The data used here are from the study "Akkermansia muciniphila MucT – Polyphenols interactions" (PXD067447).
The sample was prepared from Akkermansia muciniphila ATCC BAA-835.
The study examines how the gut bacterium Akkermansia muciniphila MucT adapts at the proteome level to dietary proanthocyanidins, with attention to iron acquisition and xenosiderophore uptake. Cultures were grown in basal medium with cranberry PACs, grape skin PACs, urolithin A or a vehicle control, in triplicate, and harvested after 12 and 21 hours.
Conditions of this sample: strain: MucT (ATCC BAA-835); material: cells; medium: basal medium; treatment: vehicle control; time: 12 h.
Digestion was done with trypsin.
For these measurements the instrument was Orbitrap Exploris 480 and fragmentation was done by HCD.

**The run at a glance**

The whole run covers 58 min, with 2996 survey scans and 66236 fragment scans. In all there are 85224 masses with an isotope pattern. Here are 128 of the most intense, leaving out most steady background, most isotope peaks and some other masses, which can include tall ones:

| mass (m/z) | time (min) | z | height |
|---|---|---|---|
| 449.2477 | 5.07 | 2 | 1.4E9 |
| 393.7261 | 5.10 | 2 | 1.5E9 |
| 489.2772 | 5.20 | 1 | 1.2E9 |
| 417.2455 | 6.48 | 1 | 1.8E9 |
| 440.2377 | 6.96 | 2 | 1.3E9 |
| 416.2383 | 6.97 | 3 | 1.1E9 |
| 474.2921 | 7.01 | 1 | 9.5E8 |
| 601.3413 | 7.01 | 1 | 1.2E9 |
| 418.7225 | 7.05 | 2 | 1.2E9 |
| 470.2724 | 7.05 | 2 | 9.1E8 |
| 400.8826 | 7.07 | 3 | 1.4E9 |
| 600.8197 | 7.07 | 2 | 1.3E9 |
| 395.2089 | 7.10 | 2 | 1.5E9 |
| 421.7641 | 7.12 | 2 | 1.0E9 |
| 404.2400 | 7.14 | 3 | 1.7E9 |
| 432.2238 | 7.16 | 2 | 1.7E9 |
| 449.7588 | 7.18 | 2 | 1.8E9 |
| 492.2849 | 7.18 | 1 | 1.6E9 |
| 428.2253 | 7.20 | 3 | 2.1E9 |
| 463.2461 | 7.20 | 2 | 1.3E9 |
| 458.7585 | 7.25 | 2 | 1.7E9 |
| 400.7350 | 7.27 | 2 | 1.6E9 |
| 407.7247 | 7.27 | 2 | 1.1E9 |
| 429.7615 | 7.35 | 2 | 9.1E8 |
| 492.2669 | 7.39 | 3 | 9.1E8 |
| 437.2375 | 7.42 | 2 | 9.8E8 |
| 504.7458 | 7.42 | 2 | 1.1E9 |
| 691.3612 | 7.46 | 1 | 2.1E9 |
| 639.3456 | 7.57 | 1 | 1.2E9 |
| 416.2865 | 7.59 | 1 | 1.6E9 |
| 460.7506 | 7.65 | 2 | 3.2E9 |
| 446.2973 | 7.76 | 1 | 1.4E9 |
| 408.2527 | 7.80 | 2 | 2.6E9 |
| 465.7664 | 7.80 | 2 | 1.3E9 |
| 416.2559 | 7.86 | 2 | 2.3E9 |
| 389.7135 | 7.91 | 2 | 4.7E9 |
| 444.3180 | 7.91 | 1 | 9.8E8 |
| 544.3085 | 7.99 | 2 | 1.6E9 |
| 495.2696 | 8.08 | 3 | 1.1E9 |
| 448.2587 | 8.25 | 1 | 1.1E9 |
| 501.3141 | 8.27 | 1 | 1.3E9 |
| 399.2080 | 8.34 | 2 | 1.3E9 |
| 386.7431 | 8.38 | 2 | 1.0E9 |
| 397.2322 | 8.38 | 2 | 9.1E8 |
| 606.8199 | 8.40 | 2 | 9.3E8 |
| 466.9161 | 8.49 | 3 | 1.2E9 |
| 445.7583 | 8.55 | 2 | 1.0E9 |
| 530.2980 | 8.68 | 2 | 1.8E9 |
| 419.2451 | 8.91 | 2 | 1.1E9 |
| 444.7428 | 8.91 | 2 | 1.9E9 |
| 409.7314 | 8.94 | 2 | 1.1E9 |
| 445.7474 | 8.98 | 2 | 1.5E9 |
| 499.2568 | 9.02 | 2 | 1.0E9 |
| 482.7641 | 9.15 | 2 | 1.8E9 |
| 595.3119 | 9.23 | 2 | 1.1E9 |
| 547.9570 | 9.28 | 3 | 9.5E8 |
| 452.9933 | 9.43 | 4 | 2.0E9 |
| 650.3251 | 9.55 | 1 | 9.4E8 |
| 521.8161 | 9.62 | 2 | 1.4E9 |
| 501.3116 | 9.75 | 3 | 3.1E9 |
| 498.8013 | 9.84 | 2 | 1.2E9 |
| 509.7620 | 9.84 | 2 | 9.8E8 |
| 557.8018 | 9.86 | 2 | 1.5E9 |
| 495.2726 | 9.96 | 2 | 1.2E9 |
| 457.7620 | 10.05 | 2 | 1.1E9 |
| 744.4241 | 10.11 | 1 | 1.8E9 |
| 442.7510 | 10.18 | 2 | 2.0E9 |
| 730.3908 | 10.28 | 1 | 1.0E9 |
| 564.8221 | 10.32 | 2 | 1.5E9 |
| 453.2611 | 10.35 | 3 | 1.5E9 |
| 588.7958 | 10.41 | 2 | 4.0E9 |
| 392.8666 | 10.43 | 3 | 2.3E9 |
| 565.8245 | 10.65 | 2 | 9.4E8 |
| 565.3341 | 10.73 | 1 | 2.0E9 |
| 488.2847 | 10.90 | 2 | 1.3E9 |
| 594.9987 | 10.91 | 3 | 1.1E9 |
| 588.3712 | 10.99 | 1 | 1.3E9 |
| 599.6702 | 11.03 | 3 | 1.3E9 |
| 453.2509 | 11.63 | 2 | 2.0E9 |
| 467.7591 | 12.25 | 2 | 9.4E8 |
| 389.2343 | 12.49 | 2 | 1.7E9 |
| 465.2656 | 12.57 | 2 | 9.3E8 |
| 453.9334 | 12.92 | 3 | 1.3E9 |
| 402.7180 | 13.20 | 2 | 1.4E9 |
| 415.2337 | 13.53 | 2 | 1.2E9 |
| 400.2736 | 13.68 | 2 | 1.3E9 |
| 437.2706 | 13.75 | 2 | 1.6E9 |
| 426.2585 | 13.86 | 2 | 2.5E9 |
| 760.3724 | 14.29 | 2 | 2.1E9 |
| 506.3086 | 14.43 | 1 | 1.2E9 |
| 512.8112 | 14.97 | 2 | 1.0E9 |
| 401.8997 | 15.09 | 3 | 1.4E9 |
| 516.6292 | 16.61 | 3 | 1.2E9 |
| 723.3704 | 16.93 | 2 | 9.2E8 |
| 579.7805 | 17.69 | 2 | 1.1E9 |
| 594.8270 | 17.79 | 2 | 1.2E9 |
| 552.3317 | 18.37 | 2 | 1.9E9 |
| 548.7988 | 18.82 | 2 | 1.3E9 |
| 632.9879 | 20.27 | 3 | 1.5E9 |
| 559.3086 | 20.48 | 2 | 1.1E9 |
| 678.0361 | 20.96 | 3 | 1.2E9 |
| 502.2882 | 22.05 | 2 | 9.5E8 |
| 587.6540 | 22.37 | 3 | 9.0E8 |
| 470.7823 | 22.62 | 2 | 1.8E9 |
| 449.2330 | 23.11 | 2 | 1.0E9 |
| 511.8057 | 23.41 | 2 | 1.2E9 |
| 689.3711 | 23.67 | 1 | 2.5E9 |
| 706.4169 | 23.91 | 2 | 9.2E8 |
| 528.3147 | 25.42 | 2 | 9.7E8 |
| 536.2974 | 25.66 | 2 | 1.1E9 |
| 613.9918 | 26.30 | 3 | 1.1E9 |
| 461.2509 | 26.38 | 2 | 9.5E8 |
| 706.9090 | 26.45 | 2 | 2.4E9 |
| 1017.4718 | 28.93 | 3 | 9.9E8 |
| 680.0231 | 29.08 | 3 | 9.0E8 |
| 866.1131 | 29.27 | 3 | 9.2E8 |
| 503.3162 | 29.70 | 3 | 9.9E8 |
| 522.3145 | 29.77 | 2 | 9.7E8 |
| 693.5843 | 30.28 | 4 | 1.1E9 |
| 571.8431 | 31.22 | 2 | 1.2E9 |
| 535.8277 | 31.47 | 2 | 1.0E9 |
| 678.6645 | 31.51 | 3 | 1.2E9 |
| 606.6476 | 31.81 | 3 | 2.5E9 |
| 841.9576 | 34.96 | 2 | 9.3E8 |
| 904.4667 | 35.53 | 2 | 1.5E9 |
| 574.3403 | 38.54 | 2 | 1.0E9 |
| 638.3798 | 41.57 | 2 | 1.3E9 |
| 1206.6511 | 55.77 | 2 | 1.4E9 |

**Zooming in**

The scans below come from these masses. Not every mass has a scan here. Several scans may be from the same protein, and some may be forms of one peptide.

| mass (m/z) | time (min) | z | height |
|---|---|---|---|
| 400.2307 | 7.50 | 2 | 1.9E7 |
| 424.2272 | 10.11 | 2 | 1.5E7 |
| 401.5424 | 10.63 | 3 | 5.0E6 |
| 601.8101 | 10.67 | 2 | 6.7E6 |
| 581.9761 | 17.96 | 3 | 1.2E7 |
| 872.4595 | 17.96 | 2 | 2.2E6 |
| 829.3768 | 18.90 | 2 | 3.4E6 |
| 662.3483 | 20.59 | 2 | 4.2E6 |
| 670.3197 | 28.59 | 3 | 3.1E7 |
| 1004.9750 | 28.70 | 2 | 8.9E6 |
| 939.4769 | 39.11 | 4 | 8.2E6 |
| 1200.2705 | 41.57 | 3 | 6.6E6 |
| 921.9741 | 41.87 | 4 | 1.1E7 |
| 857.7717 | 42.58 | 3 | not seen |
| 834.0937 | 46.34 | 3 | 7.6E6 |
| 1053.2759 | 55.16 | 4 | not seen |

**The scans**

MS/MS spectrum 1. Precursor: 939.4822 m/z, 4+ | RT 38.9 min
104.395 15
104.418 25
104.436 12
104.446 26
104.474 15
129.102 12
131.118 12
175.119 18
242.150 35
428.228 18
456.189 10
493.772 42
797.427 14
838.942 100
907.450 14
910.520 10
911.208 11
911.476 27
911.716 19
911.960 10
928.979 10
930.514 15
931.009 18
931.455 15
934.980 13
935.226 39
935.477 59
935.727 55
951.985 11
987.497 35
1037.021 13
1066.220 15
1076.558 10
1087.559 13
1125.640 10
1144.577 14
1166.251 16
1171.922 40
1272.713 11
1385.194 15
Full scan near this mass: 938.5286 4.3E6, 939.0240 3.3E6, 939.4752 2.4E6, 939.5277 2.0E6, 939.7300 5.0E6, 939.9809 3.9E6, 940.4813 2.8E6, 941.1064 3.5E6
Identified fragments:
y1	175.119
b2	242.150
b3	428.228
y9(2+)	493.772
y32(4+)	911.208
p-H2O(4+)	934.980
p-NH3(4+)	935.226
p-NH3(4+)+i	935.477
p-NH3(4+)+2i	935.727
y17(2+)	951.985
y18(2+)	987.497
y19(2+)	1037.021
y29(3+)	1066.220
y20(2+)	1087.559
y21(2+)	1144.577
y31(3+)	1171.922
b24(2+)	1385.194
Top hit: IQWMPRPIISC[Propionamide]ANTVAENMGIRTDSPLASEARR (0.35)
Protein: NADH-quinone oxidoreductase subunit L (CXT95_03730, A0A2N8IF37), if the peptide is right

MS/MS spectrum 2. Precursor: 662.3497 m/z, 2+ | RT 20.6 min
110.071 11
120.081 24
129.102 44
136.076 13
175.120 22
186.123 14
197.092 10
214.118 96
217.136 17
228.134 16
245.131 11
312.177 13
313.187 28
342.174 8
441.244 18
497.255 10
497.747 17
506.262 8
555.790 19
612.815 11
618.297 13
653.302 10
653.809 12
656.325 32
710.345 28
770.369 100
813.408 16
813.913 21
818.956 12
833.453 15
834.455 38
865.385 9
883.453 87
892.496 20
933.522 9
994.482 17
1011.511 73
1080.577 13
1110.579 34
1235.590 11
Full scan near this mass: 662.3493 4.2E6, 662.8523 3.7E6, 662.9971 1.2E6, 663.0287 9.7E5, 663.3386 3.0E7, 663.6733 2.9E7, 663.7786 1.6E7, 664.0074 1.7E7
Identified fragments:
imm H	110.071
y1	175.120
a2	186.123
b2-NH3	197.092
b2	214.118
int VQ	228.134
y2	312.177
b3	313.187
int NVQ	342.174
b4	441.244
y8-H2O(2+)	497.255
y8-NH3(2+)	497.747
y8(2+)	506.262
y9(2+)	555.790
y10(2+)	612.815
y5	656.325
y6	770.369
y7	883.453
y8-NH3	994.482
y8	1011.511
y9	1110.579
Top hit: VNVQINGTWHR (0.99)
Protein: NADH-quinone oxidoreductase subunit L (CXT95_03730, A0A2N8IF37)

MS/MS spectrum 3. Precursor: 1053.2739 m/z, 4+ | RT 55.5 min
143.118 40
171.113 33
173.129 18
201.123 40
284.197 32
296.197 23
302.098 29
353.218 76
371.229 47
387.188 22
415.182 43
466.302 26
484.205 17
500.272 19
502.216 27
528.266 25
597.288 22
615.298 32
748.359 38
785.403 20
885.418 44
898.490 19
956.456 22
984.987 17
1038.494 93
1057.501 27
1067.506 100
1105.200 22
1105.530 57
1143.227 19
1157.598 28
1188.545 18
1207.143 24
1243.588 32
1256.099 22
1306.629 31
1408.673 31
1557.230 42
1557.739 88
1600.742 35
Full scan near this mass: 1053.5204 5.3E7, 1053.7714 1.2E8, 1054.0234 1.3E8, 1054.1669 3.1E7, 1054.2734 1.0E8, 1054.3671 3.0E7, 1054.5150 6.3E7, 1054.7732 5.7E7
Identified fragments:
a2	143.118
b2	171.113
b3	284.197
y7	748.359
y8	885.418
y9	956.456
y10	1057.501
y11	1188.545
Top hit: GILTLGEDLTAPEAGFTAEDLKKLDYLFMTAHSANETAR (0.60)
Protein: a variant or close relative of NADH-quinone oxidoreductase subunit L (CXT95_03730, A0A2N8IF37), if the peptide is right

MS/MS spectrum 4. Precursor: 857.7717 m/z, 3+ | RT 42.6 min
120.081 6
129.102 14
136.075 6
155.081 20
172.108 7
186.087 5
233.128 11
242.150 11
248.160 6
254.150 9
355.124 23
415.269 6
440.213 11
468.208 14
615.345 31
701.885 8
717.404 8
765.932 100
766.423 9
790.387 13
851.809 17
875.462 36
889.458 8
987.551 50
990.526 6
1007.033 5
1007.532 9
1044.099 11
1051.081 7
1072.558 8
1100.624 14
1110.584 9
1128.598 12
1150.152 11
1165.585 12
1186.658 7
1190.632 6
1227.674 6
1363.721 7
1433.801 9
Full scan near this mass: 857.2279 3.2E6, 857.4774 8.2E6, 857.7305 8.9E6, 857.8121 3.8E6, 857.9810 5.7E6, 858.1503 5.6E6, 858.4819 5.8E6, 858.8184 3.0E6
Identified fragments:
b2	242.150
y7	790.387
y8	889.458
y18(2+)	1007.033
y18(2+)+i	1007.532
y19(2+)	1072.558
y20(2+)	1165.585
Top hit: IQWMPRPIISC[Propionamide]ANTVAENMGIR (0.35)
Protein: NADH-quinone oxidoreductase subunit L (CXT95_03730, A0A2N8IF37), if the peptide is right

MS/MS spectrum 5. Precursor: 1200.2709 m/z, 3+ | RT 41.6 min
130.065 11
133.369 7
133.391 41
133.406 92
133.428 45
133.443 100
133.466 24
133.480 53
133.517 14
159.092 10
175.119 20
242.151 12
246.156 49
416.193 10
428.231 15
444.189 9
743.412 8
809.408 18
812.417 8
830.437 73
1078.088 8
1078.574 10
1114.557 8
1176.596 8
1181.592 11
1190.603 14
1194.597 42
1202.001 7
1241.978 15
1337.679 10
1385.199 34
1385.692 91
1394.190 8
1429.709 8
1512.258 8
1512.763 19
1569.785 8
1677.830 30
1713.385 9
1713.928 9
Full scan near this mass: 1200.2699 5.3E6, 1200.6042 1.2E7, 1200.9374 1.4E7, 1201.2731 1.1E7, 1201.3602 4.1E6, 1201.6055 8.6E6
Identified fragments:
imm W	159.092
y1	175.119
b2	242.151
y2	246.156
b3	428.231
y7	743.412
y15(2+)	809.408
b6	812.417
y8	830.437
b21-NH3(2+)	1190.603
p-NH3(3+)	1194.597
b24(2+)	1385.199
y26-NH3(2+)	1385.692
y26(2+)	1394.190
y28-NH3(2+)	1512.258
y28-NH3(2+)+i	1512.763
Top hit: IQWMPRPIISC[Propionamide]ANTVAENMGIRTDSPLASEAR (0.30)
Protein: NADH-quinone oxidoreductase subunit L (CXT95_03730, A0A2N8IF37), if the peptide is right

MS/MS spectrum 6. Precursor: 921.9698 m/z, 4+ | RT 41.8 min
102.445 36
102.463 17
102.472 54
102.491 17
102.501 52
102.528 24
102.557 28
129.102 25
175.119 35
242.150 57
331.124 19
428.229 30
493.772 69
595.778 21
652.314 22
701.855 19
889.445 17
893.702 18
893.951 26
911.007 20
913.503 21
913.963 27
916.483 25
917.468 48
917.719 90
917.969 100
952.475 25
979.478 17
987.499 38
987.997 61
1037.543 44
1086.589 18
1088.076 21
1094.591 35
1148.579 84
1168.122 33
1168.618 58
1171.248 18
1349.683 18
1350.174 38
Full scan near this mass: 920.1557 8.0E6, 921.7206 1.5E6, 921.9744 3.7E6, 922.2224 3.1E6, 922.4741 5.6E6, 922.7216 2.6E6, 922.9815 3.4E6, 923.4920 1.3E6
Identified fragments:
y1	175.119
b2	242.150
b3	428.229
y9(2+)	493.772
p-NH3(4+)	917.468
p-NH3(4+)+i	917.719
p-NH3(4+)+2i	917.969
y18(2+)	987.499
y18(2+)+i	987.997
Top hit: IQWMPRPIISCANTVAENMGIRTDSPLASEARR via the M+1 peak (0.20); alternatively IQWMPRPIISCANTVAEN[Deamidated]MGIRTDSPLASEARR (0.10); alternatively IQWMPRPIISCAN[Deamidated]TVAENMGIRTDSPLASEARR (0.05)
Protein: NADH-quinone oxidoreductase subunit L (CXT95_03730, A0A2N8IF37), if the peptide is right

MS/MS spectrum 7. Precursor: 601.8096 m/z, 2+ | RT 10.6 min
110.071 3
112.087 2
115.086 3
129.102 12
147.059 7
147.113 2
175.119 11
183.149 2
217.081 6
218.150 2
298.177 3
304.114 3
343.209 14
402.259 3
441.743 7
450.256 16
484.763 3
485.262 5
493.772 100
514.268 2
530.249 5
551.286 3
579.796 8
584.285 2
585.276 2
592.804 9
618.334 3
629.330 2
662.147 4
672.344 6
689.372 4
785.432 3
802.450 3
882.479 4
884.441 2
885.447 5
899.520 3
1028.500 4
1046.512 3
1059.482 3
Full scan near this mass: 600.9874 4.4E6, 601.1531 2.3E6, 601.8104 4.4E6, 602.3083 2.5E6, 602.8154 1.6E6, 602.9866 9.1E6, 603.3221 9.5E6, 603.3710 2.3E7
Identified fragments:
imm R-NH3	112.087
y1	175.119
b2	217.081
int SPL	298.177
b3	304.114
y3	402.259
y8-NH3(2+)	441.743
y8(2+)	450.256
y9-H2O(2+)	484.763
y9-NH3(2+)	485.262
y9(2+)	493.772
y4-NH3	514.268
y10(2+)	551.286
p-H2O(2+)	592.804
y5	618.334
y6-NH3	672.344
y6	689.372
y7-NH3	785.432
y7	802.450
y8-NH3	882.479
b10	1028.500
Top hit: TDSPLASEARR (0.99)
Protein: NADH-quinone oxidoreductase subunit L (CXT95_03730, A0A2N8IF37)

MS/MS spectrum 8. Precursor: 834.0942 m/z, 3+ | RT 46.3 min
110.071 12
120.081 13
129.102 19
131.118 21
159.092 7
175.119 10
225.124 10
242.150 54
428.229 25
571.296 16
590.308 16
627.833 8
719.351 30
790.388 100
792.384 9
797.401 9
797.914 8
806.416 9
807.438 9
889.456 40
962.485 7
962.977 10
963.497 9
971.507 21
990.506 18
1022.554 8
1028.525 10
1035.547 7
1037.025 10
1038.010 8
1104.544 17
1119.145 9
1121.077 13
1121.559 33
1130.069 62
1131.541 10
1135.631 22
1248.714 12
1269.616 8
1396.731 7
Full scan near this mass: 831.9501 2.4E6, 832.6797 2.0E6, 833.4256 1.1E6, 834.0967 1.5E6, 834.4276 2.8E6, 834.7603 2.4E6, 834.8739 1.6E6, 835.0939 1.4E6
Identified fragments:
imm W	159.092
y1	175.119
b2-NH3	225.124
b2	242.150
b3	428.229
y5	590.308
y6	719.351
y7	790.388
b14-H2O(2+)	797.401
b14(2+)	806.416
y8	889.456
y18-H2O(2+)	962.485
y18(2+)	971.507
y9	990.506
b8	1022.554
y19(2+)	1037.025
y10	1104.544
y20-NH3(2+)	1121.559
y20(2+)	1130.069
b9	1135.631
b12	1396.731
Top hit: IQWMPRPIISCANTVAENMGIR (0.99)
Protein: NADH-quinone oxidoreductase subunit L (CXT95_03730, A0A2N8IF37)

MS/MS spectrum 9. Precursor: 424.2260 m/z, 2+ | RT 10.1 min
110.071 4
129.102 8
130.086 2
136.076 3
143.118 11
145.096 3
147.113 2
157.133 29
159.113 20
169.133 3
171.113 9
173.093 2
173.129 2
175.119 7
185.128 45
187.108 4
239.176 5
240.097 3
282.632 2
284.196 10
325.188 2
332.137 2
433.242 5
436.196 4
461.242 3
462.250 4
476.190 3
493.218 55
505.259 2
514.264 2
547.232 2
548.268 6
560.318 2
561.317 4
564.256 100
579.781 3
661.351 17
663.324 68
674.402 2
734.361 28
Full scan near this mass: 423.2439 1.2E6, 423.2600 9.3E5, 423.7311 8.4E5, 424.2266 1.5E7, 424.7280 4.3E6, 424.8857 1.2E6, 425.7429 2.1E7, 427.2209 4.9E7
Identified fragments:
int AV-CO	143.118
a2	157.133
int AV	171.113
y1	175.119
b2	185.128
y5(2+)	282.632
b3	284.196
y2-NH3	332.137
y3	436.196
y4-NH3	476.190
y4	493.218
y5-NH3	547.232
y5	564.256
y6	663.324
y7	734.361
Top hit: LAVAGSC[Propionamide]R (0.75)
Protein: NADH-quinone oxidoreductase subunit L (CXT95_03730, A0A2N8IF37), if the peptide is right

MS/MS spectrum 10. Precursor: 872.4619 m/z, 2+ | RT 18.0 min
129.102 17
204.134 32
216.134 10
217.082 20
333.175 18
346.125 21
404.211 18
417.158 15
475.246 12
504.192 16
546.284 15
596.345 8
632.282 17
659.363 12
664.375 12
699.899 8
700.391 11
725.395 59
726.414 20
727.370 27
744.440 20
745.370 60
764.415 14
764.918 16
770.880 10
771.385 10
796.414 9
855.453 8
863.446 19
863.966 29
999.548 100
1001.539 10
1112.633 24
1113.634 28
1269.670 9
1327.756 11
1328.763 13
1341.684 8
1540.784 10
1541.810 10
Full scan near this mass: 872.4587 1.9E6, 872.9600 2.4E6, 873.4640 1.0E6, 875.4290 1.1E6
Identified fragments:
y1-H2O	129.102
y2	204.134
int SK	216.134
b2	217.082
y3	333.175
b3	346.125
y4	404.211
b4	417.158
y5	475.246
b5	504.192
y6	546.284
b6	632.282
y7	659.363
y13(2+)	664.375
y14(2+)	699.899
b7-H2O	727.370
b7	745.370
y15(2+)	764.415
y15(2+)+i	764.918
p-H2O(2+)	863.446
y10	999.548
y11	1112.633
y11+i	1113.634
b12	1269.670
y13	1327.756
y13+i	1328.763
b15	1540.784
Top hit: SEEASKLPKDIAAAEGK (0.99)
Protein: NADH-quinone oxidoreductase subunit L (CXT95_03730, A0A2N8IF37)

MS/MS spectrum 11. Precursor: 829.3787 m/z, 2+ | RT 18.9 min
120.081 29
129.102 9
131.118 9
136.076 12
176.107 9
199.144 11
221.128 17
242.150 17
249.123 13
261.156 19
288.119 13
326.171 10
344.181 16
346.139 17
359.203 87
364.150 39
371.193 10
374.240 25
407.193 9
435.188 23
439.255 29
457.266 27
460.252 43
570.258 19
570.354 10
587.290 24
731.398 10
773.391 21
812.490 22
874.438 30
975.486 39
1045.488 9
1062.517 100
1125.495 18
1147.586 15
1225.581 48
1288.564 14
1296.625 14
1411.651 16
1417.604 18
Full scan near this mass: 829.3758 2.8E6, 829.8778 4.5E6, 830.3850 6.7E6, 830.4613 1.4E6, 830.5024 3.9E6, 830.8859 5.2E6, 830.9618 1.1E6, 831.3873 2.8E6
Identified fragments:
imm Y	136.076
b2	242.150
b3	371.193
y4	460.252
Top hit: LQEYSNDYGQVEGR (0.60)
Protein: NADH-quinone oxidoreductase subunit L (CXT95_03730, A0A2N8IF37), if the peptide is right

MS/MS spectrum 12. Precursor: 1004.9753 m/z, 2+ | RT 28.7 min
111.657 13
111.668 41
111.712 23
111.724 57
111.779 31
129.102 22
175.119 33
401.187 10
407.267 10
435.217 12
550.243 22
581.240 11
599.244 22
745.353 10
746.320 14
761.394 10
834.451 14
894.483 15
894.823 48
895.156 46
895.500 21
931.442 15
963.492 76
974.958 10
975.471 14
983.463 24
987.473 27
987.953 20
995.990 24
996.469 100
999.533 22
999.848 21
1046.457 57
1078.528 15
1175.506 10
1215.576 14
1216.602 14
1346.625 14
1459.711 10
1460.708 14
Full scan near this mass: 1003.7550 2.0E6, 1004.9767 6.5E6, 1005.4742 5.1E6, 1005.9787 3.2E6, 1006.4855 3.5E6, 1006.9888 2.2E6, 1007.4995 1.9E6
Identified fragments:
y1	175.119
b3	435.217
b4	550.243
y7	834.451
b7	931.442
y8	963.492
p-NH3(2+)	996.469
b8	1046.457
y9	1078.528
b9	1175.506
y10	1215.576
y11	1346.625
y12	1459.711
y12+i	1460.708
Top hit: FMRDIMHDEVLTMSQR (0.65); alternatively FMRDIMHDEVLTM[Oxidation]AQR (0.35)
Protein: NADH-quinone oxidoreductase subunit L (CXT95_03730, A0A2N8IF37), if the peptide is right

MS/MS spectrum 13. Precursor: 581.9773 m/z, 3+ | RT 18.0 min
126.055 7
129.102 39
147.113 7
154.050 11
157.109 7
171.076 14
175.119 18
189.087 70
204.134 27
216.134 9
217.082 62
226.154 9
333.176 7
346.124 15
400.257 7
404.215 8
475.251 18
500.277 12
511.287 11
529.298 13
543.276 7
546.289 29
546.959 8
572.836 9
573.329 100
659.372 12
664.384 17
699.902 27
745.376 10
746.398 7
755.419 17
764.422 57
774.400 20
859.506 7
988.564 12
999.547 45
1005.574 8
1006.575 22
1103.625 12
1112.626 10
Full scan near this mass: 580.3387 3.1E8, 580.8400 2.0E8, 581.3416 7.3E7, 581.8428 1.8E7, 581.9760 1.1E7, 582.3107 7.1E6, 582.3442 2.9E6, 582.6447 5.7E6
The same neutral mass as scan 10, at another charge and at about the same time. The peaks in common include that scan's y5, y6, y7, y10, y11, y13(2+), y14(2+) and y15(2+).
Identified fragments:
y1-H2O	129.102
y1	147.113
a2	189.087
y2	204.134
int SK	216.134
b2	217.082
int PK	226.154
y3	333.176
b3	346.124
int ASKL	400.257
y4	404.215
y5	475.251
y10(2+)	500.277
b10(2+)	543.276
y6	546.289
y7	659.372
y13(2+)	664.384
y14(2+)	699.902
b7	745.376
y15-H2O(2+)	755.419
y15(2+)	764.422
y8	774.400
y10	999.547
y11	1112.626
Top hit: SEEASKLPKDIAAAEGK (0.99)
Protein: NADH-quinone oxidoreductase subunit L (CXT95_03730, A0A2N8IF37)

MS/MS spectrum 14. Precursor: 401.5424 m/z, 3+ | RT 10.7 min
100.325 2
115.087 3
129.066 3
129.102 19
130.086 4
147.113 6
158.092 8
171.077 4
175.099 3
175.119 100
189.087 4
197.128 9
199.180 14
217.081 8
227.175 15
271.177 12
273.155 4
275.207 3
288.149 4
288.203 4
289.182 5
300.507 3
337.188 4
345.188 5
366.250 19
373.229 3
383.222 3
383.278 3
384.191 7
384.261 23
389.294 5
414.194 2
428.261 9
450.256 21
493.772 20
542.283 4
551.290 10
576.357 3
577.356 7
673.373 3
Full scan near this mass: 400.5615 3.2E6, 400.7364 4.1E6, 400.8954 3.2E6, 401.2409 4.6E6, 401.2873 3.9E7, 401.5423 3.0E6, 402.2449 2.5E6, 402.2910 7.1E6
The same neutral mass as scan 7, at another charge and at about the same time. The peaks in common include that scan's b2, y1, y8(2+), y9(2+) and y10(2+).
Identified fragments:
y1-NH3	158.092
y1	175.119
a2	189.087
b2	217.081
y8(3+)	300.507
y6(2+)	345.188
y8(2+)	450.256
y9(2+)	493.772
y10-H2O(2+)	542.283
y10(2+)	551.290
Top hit: TDSPLASEARR (0.99)
Protein: NADH-quinone oxidoreductase subunit L (CXT95_03730, A0A2N8IF37)

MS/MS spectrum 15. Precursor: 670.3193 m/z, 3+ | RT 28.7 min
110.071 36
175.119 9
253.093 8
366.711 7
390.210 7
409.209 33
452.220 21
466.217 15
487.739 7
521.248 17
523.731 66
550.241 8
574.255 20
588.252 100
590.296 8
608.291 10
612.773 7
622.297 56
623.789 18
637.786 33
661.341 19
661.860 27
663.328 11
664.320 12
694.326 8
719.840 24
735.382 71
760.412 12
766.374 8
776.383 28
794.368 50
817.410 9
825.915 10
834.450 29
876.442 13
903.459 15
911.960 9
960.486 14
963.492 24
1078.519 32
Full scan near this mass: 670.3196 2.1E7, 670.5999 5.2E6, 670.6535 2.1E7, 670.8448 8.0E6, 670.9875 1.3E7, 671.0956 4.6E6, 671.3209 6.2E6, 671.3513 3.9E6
Identified fragments:
imm H	110.071
y1	175.119
int HD	253.093
y3	390.210
b7(2+)	466.217
y4	521.248
b8(2+)	523.731
b4	550.241
b9(2+)	588.252
y10(2+)	608.291
y5	622.297
b10(2+)	637.786
b5	663.328
p-H2O(3+)	664.320
b11(2+)	694.326
y6	735.382
a6	766.374
b6	794.368
y7	834.450
y8	963.492
y9	1078.519
Top hit: FMRDIMHDEVLTMSQR (0.98)
Protein: NADH-quinone oxidoreductase subunit L (CXT95_03730, A0A2N8IF37)

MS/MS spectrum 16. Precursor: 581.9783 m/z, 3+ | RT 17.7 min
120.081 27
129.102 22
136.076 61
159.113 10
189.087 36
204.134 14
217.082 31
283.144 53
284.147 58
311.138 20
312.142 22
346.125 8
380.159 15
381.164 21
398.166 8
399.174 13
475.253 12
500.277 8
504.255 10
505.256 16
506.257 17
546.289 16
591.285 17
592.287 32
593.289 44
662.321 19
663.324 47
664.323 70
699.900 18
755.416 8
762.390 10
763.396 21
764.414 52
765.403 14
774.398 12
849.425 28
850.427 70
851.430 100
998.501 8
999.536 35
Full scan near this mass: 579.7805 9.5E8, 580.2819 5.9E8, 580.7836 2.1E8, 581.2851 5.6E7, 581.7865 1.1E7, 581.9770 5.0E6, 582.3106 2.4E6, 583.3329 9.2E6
Same precursor as scan 13 and at about the same time. Shared peaks include that scan's y2, y5, y6, y8, y10, y10(2+), y14(2+) and y15(2+).
Identified fragments:
y1-H2O	129.102
a2	189.087
y2	204.134
b2	217.082
b3	346.125
y5	475.253
y10(2+)	500.277
y6	546.289
y14(2+)	699.900
y15-H2O(2+)	755.416
b15-NH3(2+)	762.390
y15(2+)	764.414
y8	774.398
y10	999.536
Top hit: SEEASKLPKDIAAAEGK (0.90)
Protein: NADH-quinone oxidoreductase subunit L (CXT95_03730, A0A2N8IF37)

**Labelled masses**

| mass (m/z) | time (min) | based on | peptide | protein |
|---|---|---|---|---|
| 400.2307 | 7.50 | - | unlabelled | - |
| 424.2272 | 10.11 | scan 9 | LAVAGSC[Propionamide]R (uncertain) | NADH-quinone oxidoreductase subunit L (A0A2N8IF37), if the peptide is right |
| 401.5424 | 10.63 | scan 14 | TDSPLASEARR | NADH-quinone oxidoreductase subunit L (A0A2N8IF37) |
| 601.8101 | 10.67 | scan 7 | TDSPLASEARR | NADH-quinone oxidoreductase subunit L (A0A2N8IF37) |
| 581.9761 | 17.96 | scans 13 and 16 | SEEASKLPKDIAAAEGK | NADH-quinone oxidoreductase subunit L (A0A2N8IF37) |
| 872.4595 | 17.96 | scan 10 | SEEASKLPKDIAAAEGK | NADH-quinone oxidoreductase subunit L (A0A2N8IF37) |
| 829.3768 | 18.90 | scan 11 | LQEYSNDYGQVEGR (uncertain) | NADH-quinone oxidoreductase subunit L (A0A2N8IF37), if the peptide is right |
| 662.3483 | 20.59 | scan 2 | VNVQINGTWHR | NADH-quinone oxidoreductase subunit L (A0A2N8IF37) |
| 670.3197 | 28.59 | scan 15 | FMRDIMHDEVLTMSQR | NADH-quinone oxidoreductase subunit L (A0A2N8IF37) |
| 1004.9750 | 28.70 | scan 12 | FMRDIMHDEVLTMSQR (uncertain) | NADH-quinone oxidoreductase subunit L (A0A2N8IF37), if the peptide is right |
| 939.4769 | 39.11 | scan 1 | IQWMPRPIISC[Propionamide]ANTVAENMGIRTDSPLASEARR (only a guess) | NADH-quinone oxidoreductase subunit L (A0A2N8IF37), if the peptide is right |
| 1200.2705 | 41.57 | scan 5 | IQWMPRPIISC[Propionamide]ANTVAENMGIRTDSPLASEAR (only a guess) | NADH-quinone oxidoreductase subunit L (A0A2N8IF37), if the peptide is right |
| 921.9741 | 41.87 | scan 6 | IQWMPRPIISCANTVAENMGIRTDSPLASEARR via the M+1 peak (only a guess) | NADH-quinone oxidoreductase subunit L (A0A2N8IF37), if the peptide is right |
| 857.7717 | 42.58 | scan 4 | IQWMPRPIISC[Propionamide]ANTVAENMGIR (only a guess) | NADH-quinone oxidoreductase subunit L (A0A2N8IF37), if the peptide is right |
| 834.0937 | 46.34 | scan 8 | IQWMPRPIISCANTVAENMGIR | NADH-quinone oxidoreductase subunit L (A0A2N8IF37) |
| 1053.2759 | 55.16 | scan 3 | GILTLGEDLTAPEAGFTAEDLKKLDYLFMTAHSANETAR (uncertain) | a variant or close relative of NADH-quinone oxidoreductase subunit L (A0A2N8IF37), if the peptide is right |

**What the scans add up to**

- Scans 2, 7, 8, 10, 13, 14, 15 and 16: 5 peptides of NADH-quinone oxidoreductase subunit L (CXT95_03730, A0A2N8IF37). These scans cover residues 2-29, 91-123 and 195-210 of its 578 residues. Scans 1, 3, 4, 5, 6, 9, 11 and 12 may belong here too.